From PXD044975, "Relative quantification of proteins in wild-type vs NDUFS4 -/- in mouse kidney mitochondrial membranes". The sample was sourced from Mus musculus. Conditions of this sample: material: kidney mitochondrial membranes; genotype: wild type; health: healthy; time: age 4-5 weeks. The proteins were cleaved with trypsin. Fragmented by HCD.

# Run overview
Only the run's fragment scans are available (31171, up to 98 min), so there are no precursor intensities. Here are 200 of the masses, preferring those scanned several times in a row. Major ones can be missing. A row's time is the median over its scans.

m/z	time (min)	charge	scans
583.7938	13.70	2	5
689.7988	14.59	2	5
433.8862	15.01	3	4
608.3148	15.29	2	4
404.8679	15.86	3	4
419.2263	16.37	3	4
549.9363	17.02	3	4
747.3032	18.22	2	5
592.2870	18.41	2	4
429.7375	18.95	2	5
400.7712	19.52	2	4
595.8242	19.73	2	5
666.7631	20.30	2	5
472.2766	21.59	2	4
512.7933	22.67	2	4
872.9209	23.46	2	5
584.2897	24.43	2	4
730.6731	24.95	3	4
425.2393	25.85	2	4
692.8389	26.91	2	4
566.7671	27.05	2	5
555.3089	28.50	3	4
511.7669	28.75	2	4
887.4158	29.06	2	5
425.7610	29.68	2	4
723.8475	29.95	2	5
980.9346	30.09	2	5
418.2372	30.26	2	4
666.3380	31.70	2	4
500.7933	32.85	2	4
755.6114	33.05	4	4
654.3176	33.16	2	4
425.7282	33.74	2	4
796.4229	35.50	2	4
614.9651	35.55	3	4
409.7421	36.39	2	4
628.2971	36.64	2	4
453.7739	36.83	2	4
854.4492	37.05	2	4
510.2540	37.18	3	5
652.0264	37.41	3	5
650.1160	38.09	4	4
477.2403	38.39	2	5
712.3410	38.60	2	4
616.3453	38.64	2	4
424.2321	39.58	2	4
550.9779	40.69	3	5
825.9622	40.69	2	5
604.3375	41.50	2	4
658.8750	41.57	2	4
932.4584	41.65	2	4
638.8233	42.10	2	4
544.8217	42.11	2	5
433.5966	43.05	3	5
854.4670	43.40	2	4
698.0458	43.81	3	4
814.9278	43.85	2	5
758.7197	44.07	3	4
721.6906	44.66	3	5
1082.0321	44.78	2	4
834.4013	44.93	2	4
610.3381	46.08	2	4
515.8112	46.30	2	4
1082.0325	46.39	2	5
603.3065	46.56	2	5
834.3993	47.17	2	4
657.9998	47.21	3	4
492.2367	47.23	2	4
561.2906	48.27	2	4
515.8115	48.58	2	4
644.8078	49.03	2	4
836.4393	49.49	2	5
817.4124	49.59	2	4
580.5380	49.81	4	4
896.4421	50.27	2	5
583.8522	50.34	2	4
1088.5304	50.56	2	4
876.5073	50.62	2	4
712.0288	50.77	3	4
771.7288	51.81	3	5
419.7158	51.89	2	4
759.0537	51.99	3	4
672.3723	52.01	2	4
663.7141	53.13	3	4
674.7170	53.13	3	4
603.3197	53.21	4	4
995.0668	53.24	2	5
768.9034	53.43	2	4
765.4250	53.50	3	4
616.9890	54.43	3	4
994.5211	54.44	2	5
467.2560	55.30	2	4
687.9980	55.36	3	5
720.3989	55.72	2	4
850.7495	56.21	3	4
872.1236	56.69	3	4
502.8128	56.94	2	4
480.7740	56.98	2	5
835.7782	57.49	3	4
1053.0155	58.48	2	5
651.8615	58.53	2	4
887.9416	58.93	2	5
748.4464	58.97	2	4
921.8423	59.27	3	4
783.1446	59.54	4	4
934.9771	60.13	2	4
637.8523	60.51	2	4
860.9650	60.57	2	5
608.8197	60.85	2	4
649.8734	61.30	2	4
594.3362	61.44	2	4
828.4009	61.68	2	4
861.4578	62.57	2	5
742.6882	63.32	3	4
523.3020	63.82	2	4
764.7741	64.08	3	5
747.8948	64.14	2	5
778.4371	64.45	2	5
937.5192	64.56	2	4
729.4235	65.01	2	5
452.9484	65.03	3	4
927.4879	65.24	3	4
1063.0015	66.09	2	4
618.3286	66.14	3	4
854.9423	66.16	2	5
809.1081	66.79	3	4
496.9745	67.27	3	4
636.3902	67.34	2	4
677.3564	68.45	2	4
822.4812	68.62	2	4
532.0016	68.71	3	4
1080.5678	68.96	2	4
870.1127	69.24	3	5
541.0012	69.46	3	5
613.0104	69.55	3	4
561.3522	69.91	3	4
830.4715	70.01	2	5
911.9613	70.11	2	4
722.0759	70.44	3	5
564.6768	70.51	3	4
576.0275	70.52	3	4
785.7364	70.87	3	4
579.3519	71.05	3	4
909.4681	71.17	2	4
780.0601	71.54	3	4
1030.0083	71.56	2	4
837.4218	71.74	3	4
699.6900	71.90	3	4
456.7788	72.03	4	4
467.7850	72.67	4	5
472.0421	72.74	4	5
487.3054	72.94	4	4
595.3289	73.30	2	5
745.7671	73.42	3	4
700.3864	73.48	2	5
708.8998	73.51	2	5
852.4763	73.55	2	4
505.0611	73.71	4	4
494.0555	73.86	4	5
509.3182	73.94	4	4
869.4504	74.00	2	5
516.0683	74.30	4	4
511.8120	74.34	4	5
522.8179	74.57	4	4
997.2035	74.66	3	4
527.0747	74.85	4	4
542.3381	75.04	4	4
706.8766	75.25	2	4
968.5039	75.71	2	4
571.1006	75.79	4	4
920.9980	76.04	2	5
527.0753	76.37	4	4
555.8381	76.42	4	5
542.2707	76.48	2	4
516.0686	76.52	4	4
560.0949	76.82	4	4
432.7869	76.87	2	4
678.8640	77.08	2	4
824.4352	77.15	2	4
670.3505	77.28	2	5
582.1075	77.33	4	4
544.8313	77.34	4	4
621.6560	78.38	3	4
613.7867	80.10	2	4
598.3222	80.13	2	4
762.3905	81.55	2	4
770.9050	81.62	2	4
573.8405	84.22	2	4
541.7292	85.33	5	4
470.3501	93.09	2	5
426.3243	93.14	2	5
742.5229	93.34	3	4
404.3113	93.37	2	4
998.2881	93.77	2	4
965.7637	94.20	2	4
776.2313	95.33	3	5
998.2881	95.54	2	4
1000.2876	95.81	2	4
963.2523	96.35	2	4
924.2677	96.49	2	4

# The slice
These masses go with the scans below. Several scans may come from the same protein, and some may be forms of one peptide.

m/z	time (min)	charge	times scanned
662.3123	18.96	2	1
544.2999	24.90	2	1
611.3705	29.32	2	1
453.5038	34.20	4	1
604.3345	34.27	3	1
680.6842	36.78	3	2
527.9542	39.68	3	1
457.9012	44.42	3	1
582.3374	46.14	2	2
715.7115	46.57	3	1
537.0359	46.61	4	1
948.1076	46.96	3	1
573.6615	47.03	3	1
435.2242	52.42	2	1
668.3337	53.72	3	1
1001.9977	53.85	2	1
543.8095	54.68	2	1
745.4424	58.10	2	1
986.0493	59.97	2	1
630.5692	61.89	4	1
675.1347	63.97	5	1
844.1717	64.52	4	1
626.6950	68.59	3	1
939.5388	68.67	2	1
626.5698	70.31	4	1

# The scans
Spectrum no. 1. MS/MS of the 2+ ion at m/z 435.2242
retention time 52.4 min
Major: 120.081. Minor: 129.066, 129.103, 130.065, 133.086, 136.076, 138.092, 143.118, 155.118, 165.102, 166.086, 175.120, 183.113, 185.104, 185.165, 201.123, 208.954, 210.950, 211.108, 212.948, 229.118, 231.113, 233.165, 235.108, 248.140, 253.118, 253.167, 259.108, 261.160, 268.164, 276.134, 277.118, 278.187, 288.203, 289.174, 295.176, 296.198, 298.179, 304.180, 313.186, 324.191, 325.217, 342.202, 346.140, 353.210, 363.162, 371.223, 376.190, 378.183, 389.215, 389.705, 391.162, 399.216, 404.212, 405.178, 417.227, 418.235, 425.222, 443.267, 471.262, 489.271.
Peak assignments:
- immonium F, 120.08
- a2, 201.12
- b2-H2O, 211.11
- b2, 229.12
- int. LF-CO, 233.17
- y2-H2O, 235.11
- int. FQ-CO, 248.14
- y2, 253.12
- int. LF, 261.16
- int. FQ, 276.13
- b3-H2O, 324.19
- b3, 342.20
- y3-H2O, 363.16
- int. LFQ, 389.22
- b4-H2O, 471.26
- b4, 489.27
Peptide matches:
- EVLFQFS	very likely, 85%
Source protein: Amino acid transporter heavy chain SLC3A1 (Slc3a1, Q91WV7)

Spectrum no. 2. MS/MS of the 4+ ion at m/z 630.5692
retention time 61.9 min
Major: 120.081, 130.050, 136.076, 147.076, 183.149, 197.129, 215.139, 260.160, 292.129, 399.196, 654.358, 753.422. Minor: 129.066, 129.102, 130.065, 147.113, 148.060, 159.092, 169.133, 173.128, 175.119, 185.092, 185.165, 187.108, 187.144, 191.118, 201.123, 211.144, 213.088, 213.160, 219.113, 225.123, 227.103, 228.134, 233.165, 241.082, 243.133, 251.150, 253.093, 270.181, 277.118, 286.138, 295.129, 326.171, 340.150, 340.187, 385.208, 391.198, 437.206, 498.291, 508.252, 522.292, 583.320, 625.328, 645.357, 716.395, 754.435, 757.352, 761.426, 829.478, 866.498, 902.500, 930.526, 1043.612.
Peak assignments:
- immonium F, 120.08
- y1-H2O, 129.10
- y1, 147.11
- a2, 215.14
- b2-H2O, 225.12
- b2, 243.13
- int. IDP, 326.17
- b3-H2O, 340.15
- int. KDF, 391.20
- y3, 399.20
- b4-H2O, 437.21
- y5, 583.32
- y6, 654.36
- y7, 753.42
- y8, 866.50
Peptide matches:
- EIDPIFGTM[Oxidation]KDFENLVAAIHDK	very likely, 90%
Source protein: Amino acid transporter heavy chain SLC3A1 (Slc3a1, Q91WV7)

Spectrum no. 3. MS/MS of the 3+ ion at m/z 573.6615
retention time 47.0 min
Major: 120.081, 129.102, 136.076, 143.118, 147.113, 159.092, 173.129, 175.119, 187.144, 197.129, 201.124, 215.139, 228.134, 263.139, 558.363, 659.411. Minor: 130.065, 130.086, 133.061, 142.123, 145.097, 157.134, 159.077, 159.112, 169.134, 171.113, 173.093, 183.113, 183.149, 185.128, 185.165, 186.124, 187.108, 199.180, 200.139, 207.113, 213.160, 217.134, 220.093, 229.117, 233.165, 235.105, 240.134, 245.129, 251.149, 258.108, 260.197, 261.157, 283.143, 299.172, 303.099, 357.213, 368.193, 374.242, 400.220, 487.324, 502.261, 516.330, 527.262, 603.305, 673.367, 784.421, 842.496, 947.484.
Peak assignments:
- y1-H2O, 129.10
- y1-NH3, 130.09
- immonium Y, 136.08
- a2, 143.12
- y1, 147.11
- b2, 171.11
- y2, 260.20
- b3, 299.17
- y3-NH3, 357.21
- y3, 374.24
- int. TALN, 400.22
- y4, 487.32
- y5, 558.36
- y6, 659.41
- b12^2, 673.37
- b7, 784.42
- b8, 947.48
Peptide matches:
- GIQEKLDYITALNIK	near certain, 99%
Source protein: Amino acid transporter heavy chain SLC3A1 (Slc3a1, Q91WV7)

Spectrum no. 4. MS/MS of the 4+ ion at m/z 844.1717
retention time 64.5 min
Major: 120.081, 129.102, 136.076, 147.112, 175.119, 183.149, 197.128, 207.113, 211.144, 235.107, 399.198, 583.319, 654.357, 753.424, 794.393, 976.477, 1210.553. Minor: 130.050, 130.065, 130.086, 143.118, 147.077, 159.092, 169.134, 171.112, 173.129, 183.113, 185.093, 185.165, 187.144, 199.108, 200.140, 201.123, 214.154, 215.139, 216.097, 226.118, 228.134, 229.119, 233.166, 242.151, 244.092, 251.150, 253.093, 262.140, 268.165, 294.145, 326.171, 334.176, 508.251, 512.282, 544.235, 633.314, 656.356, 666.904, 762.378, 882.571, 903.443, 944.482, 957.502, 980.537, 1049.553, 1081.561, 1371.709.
Peak assignments:
- immonium F, 120.08
- y1-H2O, 129.10
- y1-NH3, 130.09
- immonium Y, 136.08
- int. AV-CO, 143.12
- y1, 147.11
- int. AV, 171.11
- int. PI-CO, 183.15
- int. NL-CO, 200.14
- int. VE-CO, 201.12
- a2, 207.11
- int. PI, 211.14
- int. EN-CO, 216.10
- int. NL, 228.13
- int. VE, 229.12
- b2, 235.11
- int. VAA, 242.15
- int. EN, 244.09
- int. IH, 251.15
- int. HD, 253.09
- y2, 262.14
- int. IDP, 326.17
- b3, 334.18
- y3, 399.20
- y4, 512.28
- y5, 583.32
- y6, 654.36
- y7, 753.42
- y17-CH4SO^2, 944.48
- y17^2, 976.48
- y19-CH4SO^2, 1049.55
- y19^2, 1081.56
- b10, 1210.55
Peptide matches:
- YAVEDFKEIDPIFGTM[Oxidation]KDFENLVAAIHDK at M+2	very likely, 90%
Source protein: Amino acid transporter heavy chain SLC3A1 (Slc3a1, Q91WV7)

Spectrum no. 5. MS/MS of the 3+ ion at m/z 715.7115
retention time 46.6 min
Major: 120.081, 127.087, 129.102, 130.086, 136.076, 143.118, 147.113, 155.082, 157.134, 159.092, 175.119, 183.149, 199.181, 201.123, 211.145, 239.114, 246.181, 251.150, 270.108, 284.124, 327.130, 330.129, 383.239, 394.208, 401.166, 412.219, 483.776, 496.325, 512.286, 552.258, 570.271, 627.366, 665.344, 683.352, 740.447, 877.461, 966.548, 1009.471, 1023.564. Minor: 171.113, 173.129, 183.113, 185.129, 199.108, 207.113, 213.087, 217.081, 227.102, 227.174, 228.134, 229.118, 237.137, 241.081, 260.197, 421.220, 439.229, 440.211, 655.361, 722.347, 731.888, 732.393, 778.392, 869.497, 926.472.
Peak assignments:
- y1-H2O, 129.10
- y1-NH3, 130.09
- y1, 147.11
- int. GIG, 228.13
- b2, 239.11
- y2, 246.18
- int. PGD, 270.11
- int. GPE, 284.12
- int. PGDG, 327.13
- y3, 383.24
- b4-H2O, 421.22
- b4, 439.23
- int. PGDGI, 440.21
- y8^2, 483.78
- y4, 496.33
- y9^2, 512.29
- b5-H2O, 552.26
- b5, 570.27
- y5, 627.37
- a6, 655.36
- b6-H2O, 665.34
- b6, 683.35
- y14^2, 731.89
- y14^2 M+1, 732.39
- y6, 740.45
- y7, 869.50
- y8, 966.55
- b10, 1009.47
- y9, 1023.56
Peptide matches:
- HTVTMIPGDGIGPELMLHVK	near certain, 99%
Source protein: Isocitrate dehydrogenase [NAD] subunit gamma 1, mitochondrial (Idh3g, P70404)

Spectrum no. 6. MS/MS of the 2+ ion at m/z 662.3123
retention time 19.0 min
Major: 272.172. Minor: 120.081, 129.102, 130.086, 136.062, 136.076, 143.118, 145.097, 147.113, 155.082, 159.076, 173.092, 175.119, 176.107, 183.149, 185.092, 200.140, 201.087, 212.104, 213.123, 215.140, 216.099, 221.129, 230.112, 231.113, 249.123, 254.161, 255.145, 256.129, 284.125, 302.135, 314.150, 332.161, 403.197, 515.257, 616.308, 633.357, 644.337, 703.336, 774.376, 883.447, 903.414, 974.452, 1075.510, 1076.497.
Peak assignments:
- immonium F, 120.08
- int. TA-CO, 145.10
- int. TA-H2O, 155.08
- int. AS, 159.08
- int. TA, 173.09
- y1, 175.12
- int. AE, 201.09
- int. TQ-H2O, 212.10
- a2, 221.13
- int. TQ, 230.11
- b2-H2O, 231.11
- b2, 249.12
- y2-H2O, 254.16
- y2-NH3, 255.15
- y2, 272.17
- int. TAE-H2O, 284.13
- int. TAE, 302.14
- b3-H2O, 332.16
- b4-H2O, 403.20
- y4, 515.26
- y5, 616.31
- y6, 703.34
- y7, 774.38
- y8, 903.41
- y9, 974.45
- y10, 1075.51
Peptide matches:
- FTTAEASTQDPR	near certain, 99%
Source protein: Branched-chain alpha-ketoacid dehydrogenase kinase (Bckdk, O55028)

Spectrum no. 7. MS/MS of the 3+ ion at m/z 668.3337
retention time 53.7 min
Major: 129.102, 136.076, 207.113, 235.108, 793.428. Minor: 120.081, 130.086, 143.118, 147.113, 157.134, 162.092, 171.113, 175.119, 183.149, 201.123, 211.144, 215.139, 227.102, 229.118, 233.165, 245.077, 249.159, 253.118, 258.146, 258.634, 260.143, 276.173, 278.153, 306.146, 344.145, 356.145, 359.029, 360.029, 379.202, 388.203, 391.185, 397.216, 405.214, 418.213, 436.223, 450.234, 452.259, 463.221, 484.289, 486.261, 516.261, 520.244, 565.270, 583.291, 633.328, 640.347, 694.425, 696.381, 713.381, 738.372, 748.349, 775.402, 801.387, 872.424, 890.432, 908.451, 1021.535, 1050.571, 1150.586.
Peak assignments:
- immonium F, 120.08
- y1-H2O, 129.10
- y1-NH3, 130.09
- immonium Y, 136.08
- int. AV-CO, 143.12
- y1, 147.11
- int. AV, 171.11
- int. PI-CO, 183.15
- int. VE-CO, 201.12
- a2, 207.11
- int. PI, 211.14
- int. VE, 229.12
- b2, 235.11
- int. ED, 245.08
- int. KE, 258.15
- y2-H2O, 260.14
- int. FK, 276.17
- y2, 278.15
- int. FGT, 306.15
- int. VED, 344.15
- y3, 379.20
- y7^2, 397.22
- int. FKE, 405.21
- y4-H2O, 418.21
- y4, 436.22
- b4, 463.22
- int. EDFK, 520.24
- y5-H2O, 565.27
- y5, 583.29
- y6, 696.38
- y12^2, 713.38
- y7-H2O, 775.40
- y7, 793.43
- y8-H2O, 890.43
- y8, 908.45
- y9, 1021.54
- y10, 1150.59
Peptide matches:
- YAVEDFKEIDPIFGTMK	near certain, 99%
Source protein: Amino acid transporter heavy chain SLC3A1 (Slc3a1, Q91WV7)

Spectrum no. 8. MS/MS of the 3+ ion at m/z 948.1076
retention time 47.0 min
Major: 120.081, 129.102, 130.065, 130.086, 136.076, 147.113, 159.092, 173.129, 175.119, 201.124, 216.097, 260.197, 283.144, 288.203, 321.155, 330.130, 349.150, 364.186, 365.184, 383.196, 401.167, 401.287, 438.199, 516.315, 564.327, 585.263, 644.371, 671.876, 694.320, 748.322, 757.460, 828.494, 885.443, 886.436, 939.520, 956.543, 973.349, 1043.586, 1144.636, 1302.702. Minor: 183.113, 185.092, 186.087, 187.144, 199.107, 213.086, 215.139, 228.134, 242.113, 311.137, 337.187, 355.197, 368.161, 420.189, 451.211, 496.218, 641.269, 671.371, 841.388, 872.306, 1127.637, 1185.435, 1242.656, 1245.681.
Peak assignments:
- y1, 175.12
- int. IGG, 228.13
- y2, 288.20
- int. PDIG, 383.20
- y3, 401.29
- y4, 516.32
- y5, 644.37
- y6, 757.46
- y7, 828.49
- b7, 872.31
- y8-NH3, 939.52
- b8, 973.35
- y9, 1043.59
- y10, 1144.64
- b10, 1185.44
- y11, 1245.68
- y12, 1302.70
Peptide matches:
- MDNENMHTPDIGGQGTTSQAIQDIIR	near certain, 99%
Source protein: Isocitrate dehydrogenase [NAD] subunit gamma 1, mitochondrial (Idh3g, P70404)

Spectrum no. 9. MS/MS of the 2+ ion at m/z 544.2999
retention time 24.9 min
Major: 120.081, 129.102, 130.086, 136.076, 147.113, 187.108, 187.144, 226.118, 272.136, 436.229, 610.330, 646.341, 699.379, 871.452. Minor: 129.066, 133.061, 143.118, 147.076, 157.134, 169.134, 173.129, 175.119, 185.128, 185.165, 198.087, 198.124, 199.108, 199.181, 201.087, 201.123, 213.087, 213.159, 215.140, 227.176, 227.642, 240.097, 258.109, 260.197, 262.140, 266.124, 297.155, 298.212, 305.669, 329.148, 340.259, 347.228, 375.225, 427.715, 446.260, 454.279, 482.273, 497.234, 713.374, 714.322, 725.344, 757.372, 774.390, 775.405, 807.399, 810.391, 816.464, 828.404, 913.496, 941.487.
Peak assignments:
- y1-H2O, 129.10
- y1-NH3, 130.09
- y1, 147.11
- y2, 260.20
- b2, 272.14
- b5-NH3^2, 297.16
- b5^2, 305.67
- y3, 347.23
- a4, 454.28
- b4, 482.27
- b5, 610.33
- b7-H2O, 810.39
- y7, 816.46
- b7, 828.40
- a8, 913.50
- b8, 941.49
Peptide matches:
- RDPIQMSLK	near certain, 99%
Source protein: Amino acid transporter heavy chain SLC3A1 (Slc3a1, Q91WV7)

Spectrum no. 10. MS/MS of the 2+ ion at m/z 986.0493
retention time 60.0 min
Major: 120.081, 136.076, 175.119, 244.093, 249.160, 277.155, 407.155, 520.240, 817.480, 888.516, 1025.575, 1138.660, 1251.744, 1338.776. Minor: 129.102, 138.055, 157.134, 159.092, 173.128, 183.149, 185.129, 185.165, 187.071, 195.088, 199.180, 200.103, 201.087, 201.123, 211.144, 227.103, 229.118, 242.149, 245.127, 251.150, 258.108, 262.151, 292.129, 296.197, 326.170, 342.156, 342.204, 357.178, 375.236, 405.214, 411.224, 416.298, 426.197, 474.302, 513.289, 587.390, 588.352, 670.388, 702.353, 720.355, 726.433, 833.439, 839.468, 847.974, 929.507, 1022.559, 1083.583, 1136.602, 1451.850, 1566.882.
Peak assignments:
- immonium Y, 136.08
- int. LS-CO, 173.13
- y1, 175.12
- int. LS, 201.12
- int. DL, 229.12
- int. QD, 244.09
- y2-NH3, 245.13
- a2, 249.16
- int. LH, 251.15
- y2, 262.15
- b2, 277.16
- int. YQ, 292.13
- int. ELV, 342.20
- int. QDL, 357.18
- y3, 375.24
- b3, 405.21
- int. YQD, 407.16
- y4, 474.30
- y9^2, 513.29
- b4, 520.24
- y5, 587.39
- b6-H2O, 702.35
- b6, 720.36
- y13^2, 726.43
- y7, 817.48
- b7, 833.44
- y15-NH3^2, 839.47
- y15^2, 847.97
- y8, 888.52
- y16^2, 929.51
- y9, 1025.58
- b9, 1083.58
- b10-H2O, 1136.60
- y10, 1138.66
- y11, 1251.74
- y12, 1338.78
- y13, 1451.85
- y14, 1566.88
Peptide matches:
- LYQDLSLLHATELVLSR	near certain, 99%
Source protein: Amino acid transporter heavy chain SLC3A1 (Slc3a1, Q91WV7)

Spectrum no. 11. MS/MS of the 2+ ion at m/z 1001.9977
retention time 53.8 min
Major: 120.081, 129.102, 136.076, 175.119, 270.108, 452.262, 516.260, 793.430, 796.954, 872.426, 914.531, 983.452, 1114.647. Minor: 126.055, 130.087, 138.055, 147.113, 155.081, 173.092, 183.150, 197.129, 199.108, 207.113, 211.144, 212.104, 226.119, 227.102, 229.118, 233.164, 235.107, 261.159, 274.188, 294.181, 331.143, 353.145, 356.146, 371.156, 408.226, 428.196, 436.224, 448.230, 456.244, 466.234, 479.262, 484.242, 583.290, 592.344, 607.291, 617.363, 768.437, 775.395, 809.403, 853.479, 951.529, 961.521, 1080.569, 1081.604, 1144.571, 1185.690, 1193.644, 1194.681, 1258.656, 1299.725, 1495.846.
The same neutral mass as scan 7, in a different charge state and at about the same time. Shared peaks include scan 7's b2, y1, y4, y5 and y7.
Peak assignments:
- immonium F, 120.08
- y1-H2O, 129.10
- y1-NH3, 130.09
- immonium Y, 136.08
- y1, 147.11
- a2, 207.11
- b2, 235.11
- y4, 436.22
- y5, 583.29
- y7, 793.43
Peptide matches:
- YAVEDFKEIDPIFGTMK	very likely, 90%
Source protein: Amino acid transporter heavy chain SLC3A1 (Slc3a1, Q91WV7)

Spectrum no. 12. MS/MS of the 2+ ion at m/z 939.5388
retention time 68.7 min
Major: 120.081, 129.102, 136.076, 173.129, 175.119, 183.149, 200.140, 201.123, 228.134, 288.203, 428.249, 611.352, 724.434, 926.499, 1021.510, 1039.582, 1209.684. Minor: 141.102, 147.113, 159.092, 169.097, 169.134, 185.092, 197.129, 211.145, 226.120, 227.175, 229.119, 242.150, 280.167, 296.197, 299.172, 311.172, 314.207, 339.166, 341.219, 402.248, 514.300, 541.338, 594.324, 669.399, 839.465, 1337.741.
Peak assignments:
- a2, 173.13
- y1, 175.12
- int. LP-CO, 183.15
- int. LN-CO, 200.14
- b2, 201.12
- int. LP, 211.15
- int. II, 227.18
- int. LN, 228.13
- int. DL, 229.12
- int. LQ, 242.15
- y2, 288.20
- b3-H2O, 296.20
- int. LQG, 299.17
- b3, 314.21
- int. LNL, 341.22
- b4, 428.25
- y4, 514.30
- b5, 541.34
- y5-NH3, 594.32
- y5, 611.35
- b6, 669.40
- y6, 724.43
- y7, 839.47
- y8, 926.50
- y9, 1039.58
- y11, 1209.68
- y12, 1337.74
Peptide matches:
- TVLNLQGIISDLPPELR	near certain, 99%
Source protein: Amino acid transporter heavy chain SLC3A1 (Slc3a1, Q91WV7)

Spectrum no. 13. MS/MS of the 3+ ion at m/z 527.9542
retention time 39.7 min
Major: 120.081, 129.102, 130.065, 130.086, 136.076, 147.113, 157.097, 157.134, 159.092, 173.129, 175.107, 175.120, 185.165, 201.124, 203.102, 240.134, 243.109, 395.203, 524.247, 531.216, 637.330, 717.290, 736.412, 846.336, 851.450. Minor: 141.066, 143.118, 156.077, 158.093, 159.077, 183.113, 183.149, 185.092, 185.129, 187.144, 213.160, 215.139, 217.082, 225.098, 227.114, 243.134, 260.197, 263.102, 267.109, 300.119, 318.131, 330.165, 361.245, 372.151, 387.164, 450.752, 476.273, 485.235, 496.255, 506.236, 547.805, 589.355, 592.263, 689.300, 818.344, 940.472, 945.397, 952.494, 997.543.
Peak assignments:
- a2, 157.13
- b2, 185.13
- y2-H2O, 225.10
- y2, 243.11
- y3, 372.15
- y4, 485.24
- y9, 940.47
Peptide matches:
- AISLEKGEGLVLEHS	likely, 75%
Source protein: Amino acid transporter heavy chain SLC3A1 (Slc3a1, Q91WV7), if the peptide is right

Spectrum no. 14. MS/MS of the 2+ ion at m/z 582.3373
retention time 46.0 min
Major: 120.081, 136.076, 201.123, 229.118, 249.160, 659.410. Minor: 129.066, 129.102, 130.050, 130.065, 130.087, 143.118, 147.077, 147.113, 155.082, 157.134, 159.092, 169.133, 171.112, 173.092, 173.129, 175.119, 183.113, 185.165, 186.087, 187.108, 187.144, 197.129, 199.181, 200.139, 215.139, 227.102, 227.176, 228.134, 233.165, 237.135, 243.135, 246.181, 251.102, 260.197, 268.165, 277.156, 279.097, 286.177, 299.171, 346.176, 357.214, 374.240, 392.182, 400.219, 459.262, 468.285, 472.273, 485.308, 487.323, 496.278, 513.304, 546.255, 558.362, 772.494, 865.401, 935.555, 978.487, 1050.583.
Relative to scan 3, the neutral mass is about 555.30 Da lighter. Shared peaks include that scan's y1, y2, y3, y4, y5 and y6. Moved by the same mass: scan 3's b7 to 229.12 (b2 here), b8 to 392.18 (b3 here).
Peak assignments:
- y1-H2O, 129.10
- y1-NH3, 130.09
- immonium Y, 136.08
- y1, 147.11
- int. TA-H2O, 155.08
- int. TA, 173.09
- int. IT-CO, 187.14
- int. IT-H2O, 197.13
- int. LN-CO, 200.14
- a2, 201.12
- int. IT, 215.14
- int. LN, 228.13
- b2, 229.12
- int. YI-CO, 249.16
- int. DY-CO, 251.10
- y2, 260.20
- int. ITA-H2O, 268.17
- int. YI, 277.16
- int. DY, 279.10
- int. ITA, 286.18
- int. ALN, 299.17
- y3-NH3, 357.21
- y3, 374.24
- b3, 392.18
- int. TALN, 400.22
- y8^2, 468.29
- y4, 487.32
- y5, 558.36
- y6, 659.41
- y7, 772.49
- y8, 935.56
- y9, 1050.58
Peptide matches:
- LDYITALNIK	near certain, 99%
Source protein: Amino acid transporter heavy chain SLC3A1 (Slc3a1, Q91WV7)

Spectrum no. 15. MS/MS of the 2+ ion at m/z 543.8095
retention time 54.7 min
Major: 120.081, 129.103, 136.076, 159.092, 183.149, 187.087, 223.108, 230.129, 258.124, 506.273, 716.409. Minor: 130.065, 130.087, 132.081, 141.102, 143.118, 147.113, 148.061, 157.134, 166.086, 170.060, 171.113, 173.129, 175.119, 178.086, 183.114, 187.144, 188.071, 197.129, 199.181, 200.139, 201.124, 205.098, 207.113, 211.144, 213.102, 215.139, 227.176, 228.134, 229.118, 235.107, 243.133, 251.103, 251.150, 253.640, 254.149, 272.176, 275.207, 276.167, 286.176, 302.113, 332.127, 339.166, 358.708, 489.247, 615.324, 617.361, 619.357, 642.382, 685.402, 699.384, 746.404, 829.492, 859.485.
Peak assignments:
- immonium F, 120.08
- immonium W, 159.09
- y1, 175.12
- int. LP-CO, 183.15
- int. SF-CO, 207.11
- int. LP, 211.14
- a2, 230.13
- int. SF, 235.11
- y4^2, 253.64
- b2, 258.12
- y6^2, 358.71
- y4-NH3, 489.25
- y4, 506.27
- y5, 619.36
- y6-NH3, 699.38
- y6, 716.41
- y7, 829.49
Peptide matches:
- AWLPLPSFR	near certain, 99%
Source protein: Lanosterol 14-alpha demethylase (Cyp51a1, Q8K0C4)

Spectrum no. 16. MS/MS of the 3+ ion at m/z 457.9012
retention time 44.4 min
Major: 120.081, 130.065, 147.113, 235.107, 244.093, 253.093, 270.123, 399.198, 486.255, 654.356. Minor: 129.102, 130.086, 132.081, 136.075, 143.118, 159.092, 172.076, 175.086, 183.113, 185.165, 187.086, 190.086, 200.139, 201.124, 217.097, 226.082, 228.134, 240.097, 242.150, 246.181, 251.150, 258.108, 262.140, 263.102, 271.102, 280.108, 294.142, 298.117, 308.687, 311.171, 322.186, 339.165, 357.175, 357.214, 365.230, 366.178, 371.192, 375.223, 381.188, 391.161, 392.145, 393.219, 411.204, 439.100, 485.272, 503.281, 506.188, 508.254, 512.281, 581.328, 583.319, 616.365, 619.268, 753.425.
Compared with scan 2, the neutral mass is about 1147.57 Da lighter. The peaks in common include scan 2's y1, y3, y5, y6 and y7.
Peak assignments:
- immonium F, 120.08
- y1-H2O, 129.10
- y1-NH3, 130.09
- y1, 147.11
- int. NL-CO, 200.14
- int. EN-H2O, 226.08
- int. NL, 228.13
- a2, 235.11
- int. VAA, 242.15
- int. EN, 244.09
- int. IH, 251.15
- int. HD, 253.09
- y2, 262.14
- b2, 263.10
- int. AIH, 322.19
- int. ENL-H2O, 339.17
- int. ENL, 357.18
- int. IHD, 366.18
- y3-H2O, 381.19
- int. FEN, 391.16
- b3, 392.15
- y3, 399.20
- b4, 506.19
- y4, 512.28
- y5, 583.32
- b5, 619.27
- y6, 654.36
- y7, 753.43
Peptide matches:
- DFENLVAAIHDK	near certain, 99%
Source protein: Amino acid transporter heavy chain SLC3A1 (Slc3a1, Q91WV7)

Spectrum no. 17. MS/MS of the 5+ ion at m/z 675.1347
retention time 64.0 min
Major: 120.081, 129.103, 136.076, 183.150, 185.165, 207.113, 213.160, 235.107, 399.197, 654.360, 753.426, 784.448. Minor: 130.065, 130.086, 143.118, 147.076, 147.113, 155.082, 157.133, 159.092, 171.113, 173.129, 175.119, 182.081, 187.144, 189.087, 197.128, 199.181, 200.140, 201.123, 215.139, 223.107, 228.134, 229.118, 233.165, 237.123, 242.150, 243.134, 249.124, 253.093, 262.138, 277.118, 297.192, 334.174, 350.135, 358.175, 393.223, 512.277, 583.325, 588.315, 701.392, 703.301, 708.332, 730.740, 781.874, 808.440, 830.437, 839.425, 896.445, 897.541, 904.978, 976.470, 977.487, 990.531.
Compared with scan 2, the neutral mass is about 852.39 Da heavier. Recurring here: that scan's y1, y3, y5, y6 and y7.
Peak assignments:
- immonium F, 120.08
- y1-H2O, 129.10
- y1-NH3, 130.09
- immonium Y, 136.08
- int. AV-CO, 143.12
- y1, 147.11
- int. AV, 171.11
- int. LV-CO, 185.17
- int. NL-CO, 200.14
- int. VE-CO, 201.12
- a2, 207.11
- int. LV, 213.16
- int. EI-CO, 215.14
- int. NL, 228.13
- int. VE, 229.12
- b2, 235.11
- int. VAA, 242.15
- int. EI, 243.13
- int. FE-CO, 249.12
- int. HD, 253.09
- y2, 262.14
- int. FE, 277.12
- b3, 334.17
- int. AAIH, 393.22
- y3, 399.20
- y4, 512.28
- y5, 583.33
- y6, 654.36
- y7, 753.43
- y17^2, 976.47
Peptide matches:
- YAVEDFKEIDPIFGTM[Oxidation]KDFENLVAAIHDK	very likely, 90%
Source protein: Amino acid transporter heavy chain SLC3A1 (Slc3a1, Q91WV7)

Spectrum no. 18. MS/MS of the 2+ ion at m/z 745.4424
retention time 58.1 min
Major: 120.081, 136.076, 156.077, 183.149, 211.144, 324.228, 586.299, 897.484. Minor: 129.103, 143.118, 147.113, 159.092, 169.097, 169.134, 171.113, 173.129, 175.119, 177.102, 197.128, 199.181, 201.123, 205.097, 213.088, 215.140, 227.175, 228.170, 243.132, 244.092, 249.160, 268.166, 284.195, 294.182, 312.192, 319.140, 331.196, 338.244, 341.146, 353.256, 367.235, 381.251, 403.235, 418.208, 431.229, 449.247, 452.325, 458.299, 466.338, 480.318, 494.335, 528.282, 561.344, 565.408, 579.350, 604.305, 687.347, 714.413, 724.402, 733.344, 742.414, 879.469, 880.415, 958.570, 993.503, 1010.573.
Peak assignments:
- immonium Y, 136.08
- a2, 143.12
- y1, 156.08
- b2, 171.11
- int. PAV, 268.17
- int. PLT-H2O, 294.18
- int. PLT, 312.19
- y2, 319.14
- int. PLL, 324.23
- b4, 367.24
- y3, 418.21
- int. PAVY, 431.23
- y8^2, 449.25
- a5, 452.33
- b5, 480.32
- int. PLTPAV, 579.35
- y5, 586.30
- y6, 687.35
- y8-H2O, 879.47
- y8, 897.48
- y9, 1010.57
Peptide matches:
- LGVPLLPLTPAVYH	near certain, 98%
Source protein: Malonate--CoA ligase ACSF3, mitochondrial (Acsf3, Q3URE1)

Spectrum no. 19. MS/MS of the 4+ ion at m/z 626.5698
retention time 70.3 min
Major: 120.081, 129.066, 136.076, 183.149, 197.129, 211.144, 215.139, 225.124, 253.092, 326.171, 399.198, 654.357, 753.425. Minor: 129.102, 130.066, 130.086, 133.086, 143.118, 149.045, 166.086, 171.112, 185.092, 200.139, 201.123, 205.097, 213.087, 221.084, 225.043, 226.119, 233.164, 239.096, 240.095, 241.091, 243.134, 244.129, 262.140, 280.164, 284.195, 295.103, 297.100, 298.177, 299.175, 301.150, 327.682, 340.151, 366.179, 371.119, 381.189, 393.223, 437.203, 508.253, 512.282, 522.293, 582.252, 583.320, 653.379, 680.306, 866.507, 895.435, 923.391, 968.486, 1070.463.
Against scan 2, the neutral mass is about 16.00 Da lighter. Shared peaks include that scan's b2, y3, y5, y6, y7 and y8.
Peak assignments:
- immonium F, 120.08
- y1-H2O, 129.10
- y1-NH3, 130.09
- int. VA-CO, 143.12
- int. VA, 171.11
- int. PI-CO, 183.15
- int. DP-CO, 185.09
- int. FG, 205.10
- int. PI, 211.14
- int. DP, 213.09
- a2, 215.14
- b2-H2O, 225.12
- b2, 243.13
- y2-H2O, 244.13
- int. HD, 253.09
- y2, 262.14
- int. LVA, 284.20
- int. IDP, 326.17
- y6^2, 327.68
- b3-H2O, 340.15
- int. IHD, 366.18
- y3-H2O, 381.19
- int. AAIH, 393.22
- y3, 399.20
- b4-H2O, 437.20
- y4, 512.28
- y5, 583.32
- y6, 654.36
- y7, 753.43
- y8, 866.51
- y17^2, 968.49
Peptide matches:
- EIDPIFGTMKDFENLVAAIHDK	very likely, 90%
Source protein: Amino acid transporter heavy chain SLC3A1 (Slc3a1, Q91WV7)

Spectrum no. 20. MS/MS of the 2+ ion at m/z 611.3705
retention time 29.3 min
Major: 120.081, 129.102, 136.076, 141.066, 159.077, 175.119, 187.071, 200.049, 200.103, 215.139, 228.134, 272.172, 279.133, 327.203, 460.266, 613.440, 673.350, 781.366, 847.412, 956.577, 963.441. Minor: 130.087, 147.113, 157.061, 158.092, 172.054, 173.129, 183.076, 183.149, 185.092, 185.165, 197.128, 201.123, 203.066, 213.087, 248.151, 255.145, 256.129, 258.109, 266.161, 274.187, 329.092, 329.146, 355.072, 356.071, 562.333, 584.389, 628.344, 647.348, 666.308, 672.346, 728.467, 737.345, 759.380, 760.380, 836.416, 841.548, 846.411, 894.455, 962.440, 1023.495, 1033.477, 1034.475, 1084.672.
Peak assignments:
- y1-NH3, 158.09
- y1, 175.12
- b2-H2O, 248.15
- b2, 266.16
- y2, 274.19
- y5, 613.44
- y6, 728.47
- y7, 841.55
- y8, 956.58
- y9, 1084.67
Peptide matches:
- HKDIDILIVR	near certain, 99%
Source protein: Isocitrate dehydrogenase [NAD] subunit gamma 1, mitochondrial (Idh3g, P70404)

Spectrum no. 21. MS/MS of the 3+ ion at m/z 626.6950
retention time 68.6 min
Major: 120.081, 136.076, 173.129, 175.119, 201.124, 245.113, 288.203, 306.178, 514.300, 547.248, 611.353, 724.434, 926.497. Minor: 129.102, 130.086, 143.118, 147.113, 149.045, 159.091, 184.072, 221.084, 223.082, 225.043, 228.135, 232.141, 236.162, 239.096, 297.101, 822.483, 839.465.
Same neutral mass as scan 12, in a different charge state and at about the same time. The peaks in common include scan 12's b2, y1, y2, y4, y5, y6, y7 and y8.
Peak assignments:
- a2, 173.13
- y1, 175.12
- b2, 201.12
- int. LN, 228.14
- y2, 288.20
- y5^2, 306.18
- y4, 514.30
- y5, 611.35
- y6, 724.43
- y7, 839.47
- y8, 926.50
Peptide matches:
- TVLNLQGIISDLPPELR	near certain, 99%
Source protein: Amino acid transporter heavy chain SLC3A1 (Slc3a1, Q91WV7)

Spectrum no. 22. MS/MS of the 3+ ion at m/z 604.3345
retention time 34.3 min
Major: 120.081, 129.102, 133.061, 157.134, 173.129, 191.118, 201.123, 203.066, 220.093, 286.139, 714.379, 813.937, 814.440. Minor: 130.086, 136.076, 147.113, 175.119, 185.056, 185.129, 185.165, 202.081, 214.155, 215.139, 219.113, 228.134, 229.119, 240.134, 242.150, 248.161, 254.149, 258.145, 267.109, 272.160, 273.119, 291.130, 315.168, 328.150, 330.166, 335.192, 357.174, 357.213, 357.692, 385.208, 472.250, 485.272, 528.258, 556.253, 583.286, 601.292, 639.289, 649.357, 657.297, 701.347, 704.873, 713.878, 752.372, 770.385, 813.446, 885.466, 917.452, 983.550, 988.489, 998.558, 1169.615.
Peak assignments:
- y1-H2O, 129.10
- y1-NH3, 130.09
- y1, 147.11
- a2, 157.13
- b2, 185.13
- y2, 248.16
- b3-H2O, 254.15
- b3, 272.16
- int. EKG, 315.17
- int. SLE, 330.17
- y3, 335.19
- int. GEGL, 357.17
- y6^2, 357.69
- y4, 472.25
- y5-H2O, 583.29
- y5, 601.29
- y12^2, 649.36
- y13-H2O^2, 704.87
- y13^2, 713.88
- y6, 714.38
- y7, 813.45
- y15^2, 813.94
- y15^2 M+1, 814.44
- b9, 885.47
- y9, 983.55
- b10, 998.56
- y11, 1169.62
Peptide matches:
- AISLEKGEGLVLEHSTK	near certain, 99%
Source protein: Amino acid transporter heavy chain SLC3A1 (Slc3a1, Q91WV7)

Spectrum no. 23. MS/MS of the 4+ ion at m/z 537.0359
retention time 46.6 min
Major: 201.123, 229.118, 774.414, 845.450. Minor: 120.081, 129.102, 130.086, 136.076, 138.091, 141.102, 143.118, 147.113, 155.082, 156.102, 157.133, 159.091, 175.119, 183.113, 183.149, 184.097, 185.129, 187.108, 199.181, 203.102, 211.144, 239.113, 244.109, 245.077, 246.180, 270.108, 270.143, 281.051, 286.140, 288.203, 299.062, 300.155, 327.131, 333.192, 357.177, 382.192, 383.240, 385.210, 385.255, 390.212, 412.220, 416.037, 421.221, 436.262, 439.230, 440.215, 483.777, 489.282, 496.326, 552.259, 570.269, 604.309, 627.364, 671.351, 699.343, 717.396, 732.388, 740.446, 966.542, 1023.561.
The same neutral mass as scan 5, at another charge and at about the same time. The peaks in common include that scan's y2, y3, y4, y5, y6, y8, y8^2 and y9.
Peak assignments:
- y1-H2O, 129.10
- y1-NH3, 130.09
- y1, 147.11
- b2, 239.11
- y2, 246.18
- int. PGD, 270.11
- int. DGI, 286.14
- int. PGDG, 327.13
- int. MLH, 382.19
- y3, 383.24
- b4-H2O, 421.22
- b4, 439.23
- int. PGDGI, 440.22
- y8^2, 483.78
- y4, 496.33
- b5-H2O, 552.26
- b5, 570.27
- y5, 627.36
- y6, 740.45
- y8, 966.54
- y9, 1023.56
Peptide matches:
- HTVTMIPGDGIGPELMLHVK	near certain, 99%
Source protein: Isocitrate dehydrogenase [NAD] subunit gamma 1, mitochondrial (Idh3g, P70404)

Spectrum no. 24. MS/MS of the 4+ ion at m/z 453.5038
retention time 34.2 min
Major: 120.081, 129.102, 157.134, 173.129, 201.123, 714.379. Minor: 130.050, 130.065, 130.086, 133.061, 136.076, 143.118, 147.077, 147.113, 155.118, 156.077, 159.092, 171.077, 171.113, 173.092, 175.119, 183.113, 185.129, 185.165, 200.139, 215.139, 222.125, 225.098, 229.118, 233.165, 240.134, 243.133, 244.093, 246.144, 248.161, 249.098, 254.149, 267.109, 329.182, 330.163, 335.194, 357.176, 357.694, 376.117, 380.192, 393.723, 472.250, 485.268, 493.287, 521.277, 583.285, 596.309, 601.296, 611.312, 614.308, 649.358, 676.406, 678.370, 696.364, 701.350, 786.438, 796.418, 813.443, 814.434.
The same neutral mass as scan 22, in a different charge state and at about the same time. The peaks in common include scan 22's y2, y3, y4, y5, y6, y6^2, y7 and y12^2.
Peak assignments:
- y1-H2O, 129.10
- y1-NH3, 130.09
- y1, 147.11
- a2, 157.13
- y3-H2O^2, 159.09
- b2, 185.13
- int. GEG, 244.09
- y2, 248.16
- b3-H2O, 254.15
- y3, 335.19
- int. GEGL, 357.18
- y6^2, 357.69
- int. LEH, 380.19
- y4, 472.25
- y5-H2O, 583.29
- y5, 601.30
- y12^2, 649.36
- y6-H2O, 696.36
- y6, 714.38
- y7-NH3, 796.42
- y7, 813.44
Peptide matches:
- AISLEKGEGLVLEHSTK	near certain, 99%
Source protein: Amino acid transporter heavy chain SLC3A1 (Slc3a1, Q91WV7)

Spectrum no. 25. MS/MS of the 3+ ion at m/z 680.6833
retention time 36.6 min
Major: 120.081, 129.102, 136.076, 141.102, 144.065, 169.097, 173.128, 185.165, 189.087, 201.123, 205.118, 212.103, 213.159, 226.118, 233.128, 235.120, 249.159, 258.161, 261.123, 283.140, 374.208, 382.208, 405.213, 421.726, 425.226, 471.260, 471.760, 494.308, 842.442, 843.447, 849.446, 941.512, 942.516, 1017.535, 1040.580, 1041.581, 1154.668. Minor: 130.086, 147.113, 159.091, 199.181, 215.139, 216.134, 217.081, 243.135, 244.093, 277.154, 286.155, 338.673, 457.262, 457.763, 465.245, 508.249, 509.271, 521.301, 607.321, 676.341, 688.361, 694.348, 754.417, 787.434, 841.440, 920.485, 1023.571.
Peak assignments:
- y1-H2O, 129.10
- y1-NH3, 130.09
- y1, 147.11
- a2, 189.09
- b2, 217.08
- y7^2, 425.23
- y4, 494.31
- y9^2, 509.27
- y7, 849.45
- y8, 920.49
- y9, 1017.54
Peptide matches:
- DTPQPNAVSIPAPEEPHLK	very likely, 90%
Source protein: Amino acid transporter heavy chain SLC3A1 (Slc3a1, Q91WV7)

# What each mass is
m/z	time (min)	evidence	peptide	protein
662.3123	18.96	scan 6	FTTAEASTQDPR	Bckdk
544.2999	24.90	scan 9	RDPIQMSLK	Slc3a1
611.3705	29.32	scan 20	HKDIDILIVR	Idh3g
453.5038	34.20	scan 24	AISLEKGEGLVLEHSTK	Slc3a1
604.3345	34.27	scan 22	AISLEKGEGLVLEHSTK	Slc3a1
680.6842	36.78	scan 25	DTPQPNAVSIPAPEEPHLK	Slc3a1
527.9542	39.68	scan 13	AISLEKGEGLVLEHS (uncertain)	Slc3a1, if the peptide is right
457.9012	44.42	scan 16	DFENLVAAIHDK	Slc3a1
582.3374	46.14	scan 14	LDYITALNIK	Slc3a1
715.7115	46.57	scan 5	HTVTMIPGDGIGPELMLHVK	Idh3g
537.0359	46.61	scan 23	HTVTMIPGDGIGPELMLHVK	Idh3g
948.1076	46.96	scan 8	MDNENMHTPDIGGQGTTSQAIQDIIR	Idh3g
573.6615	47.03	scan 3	GIQEKLDYITALNIK	Slc3a1
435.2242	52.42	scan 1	EVLFQFS	Slc3a1
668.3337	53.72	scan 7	YAVEDFKEIDPIFGTMK	Slc3a1
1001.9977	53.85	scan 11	YAVEDFKEIDPIFGTMK	Slc3a1
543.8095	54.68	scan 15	AWLPLPSFR	Cyp51a1
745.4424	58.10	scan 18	LGVPLLPLTPAVYH	Acsf3
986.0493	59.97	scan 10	LYQDLSLLHATELVLSR	Slc3a1
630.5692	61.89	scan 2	EIDPIFGTM[Oxidation]KDFENLVAAIHDK	Slc3a1
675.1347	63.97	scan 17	YAVEDFKEIDPIFGTM[Oxidation]KDFENLVAAIHDK	Slc3a1
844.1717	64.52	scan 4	YAVEDFKEIDPIFGTM[Oxidation]KDFENLVAAIHDK at M+2	Slc3a1
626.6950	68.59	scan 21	TVLNLQGIISDLPPELR	Slc3a1
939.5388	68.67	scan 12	TVLNLQGIISDLPPELR	Slc3a1
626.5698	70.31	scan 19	EIDPIFGTMKDFENLVAAIHDK	Slc3a1

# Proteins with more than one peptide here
- Scans 1, 2, 3, 4, 7, 9, 10, 11, 12, 14, 16, 17, 19, 21, 22, 24 and 25: 12 peptides of Amino acid transporter heavy chain SLC3A1 (Slc3a1, Q91WV7). These scans cover residues 8-16, 41-59, 70-76, 143-157, 174-202, 550-566, 603-619 and 637-653 of its 685 residues. Scan 13 may belong here too.
- Scans 5, 8, 20 and 23: 3 peptides of Isocitrate dehydrogenase [NAD] subunit gamma 1, mitochondrial (Idh3g, P70404). These scans cover residues 55-74, 158-167 and 356-381 of its 393 residues.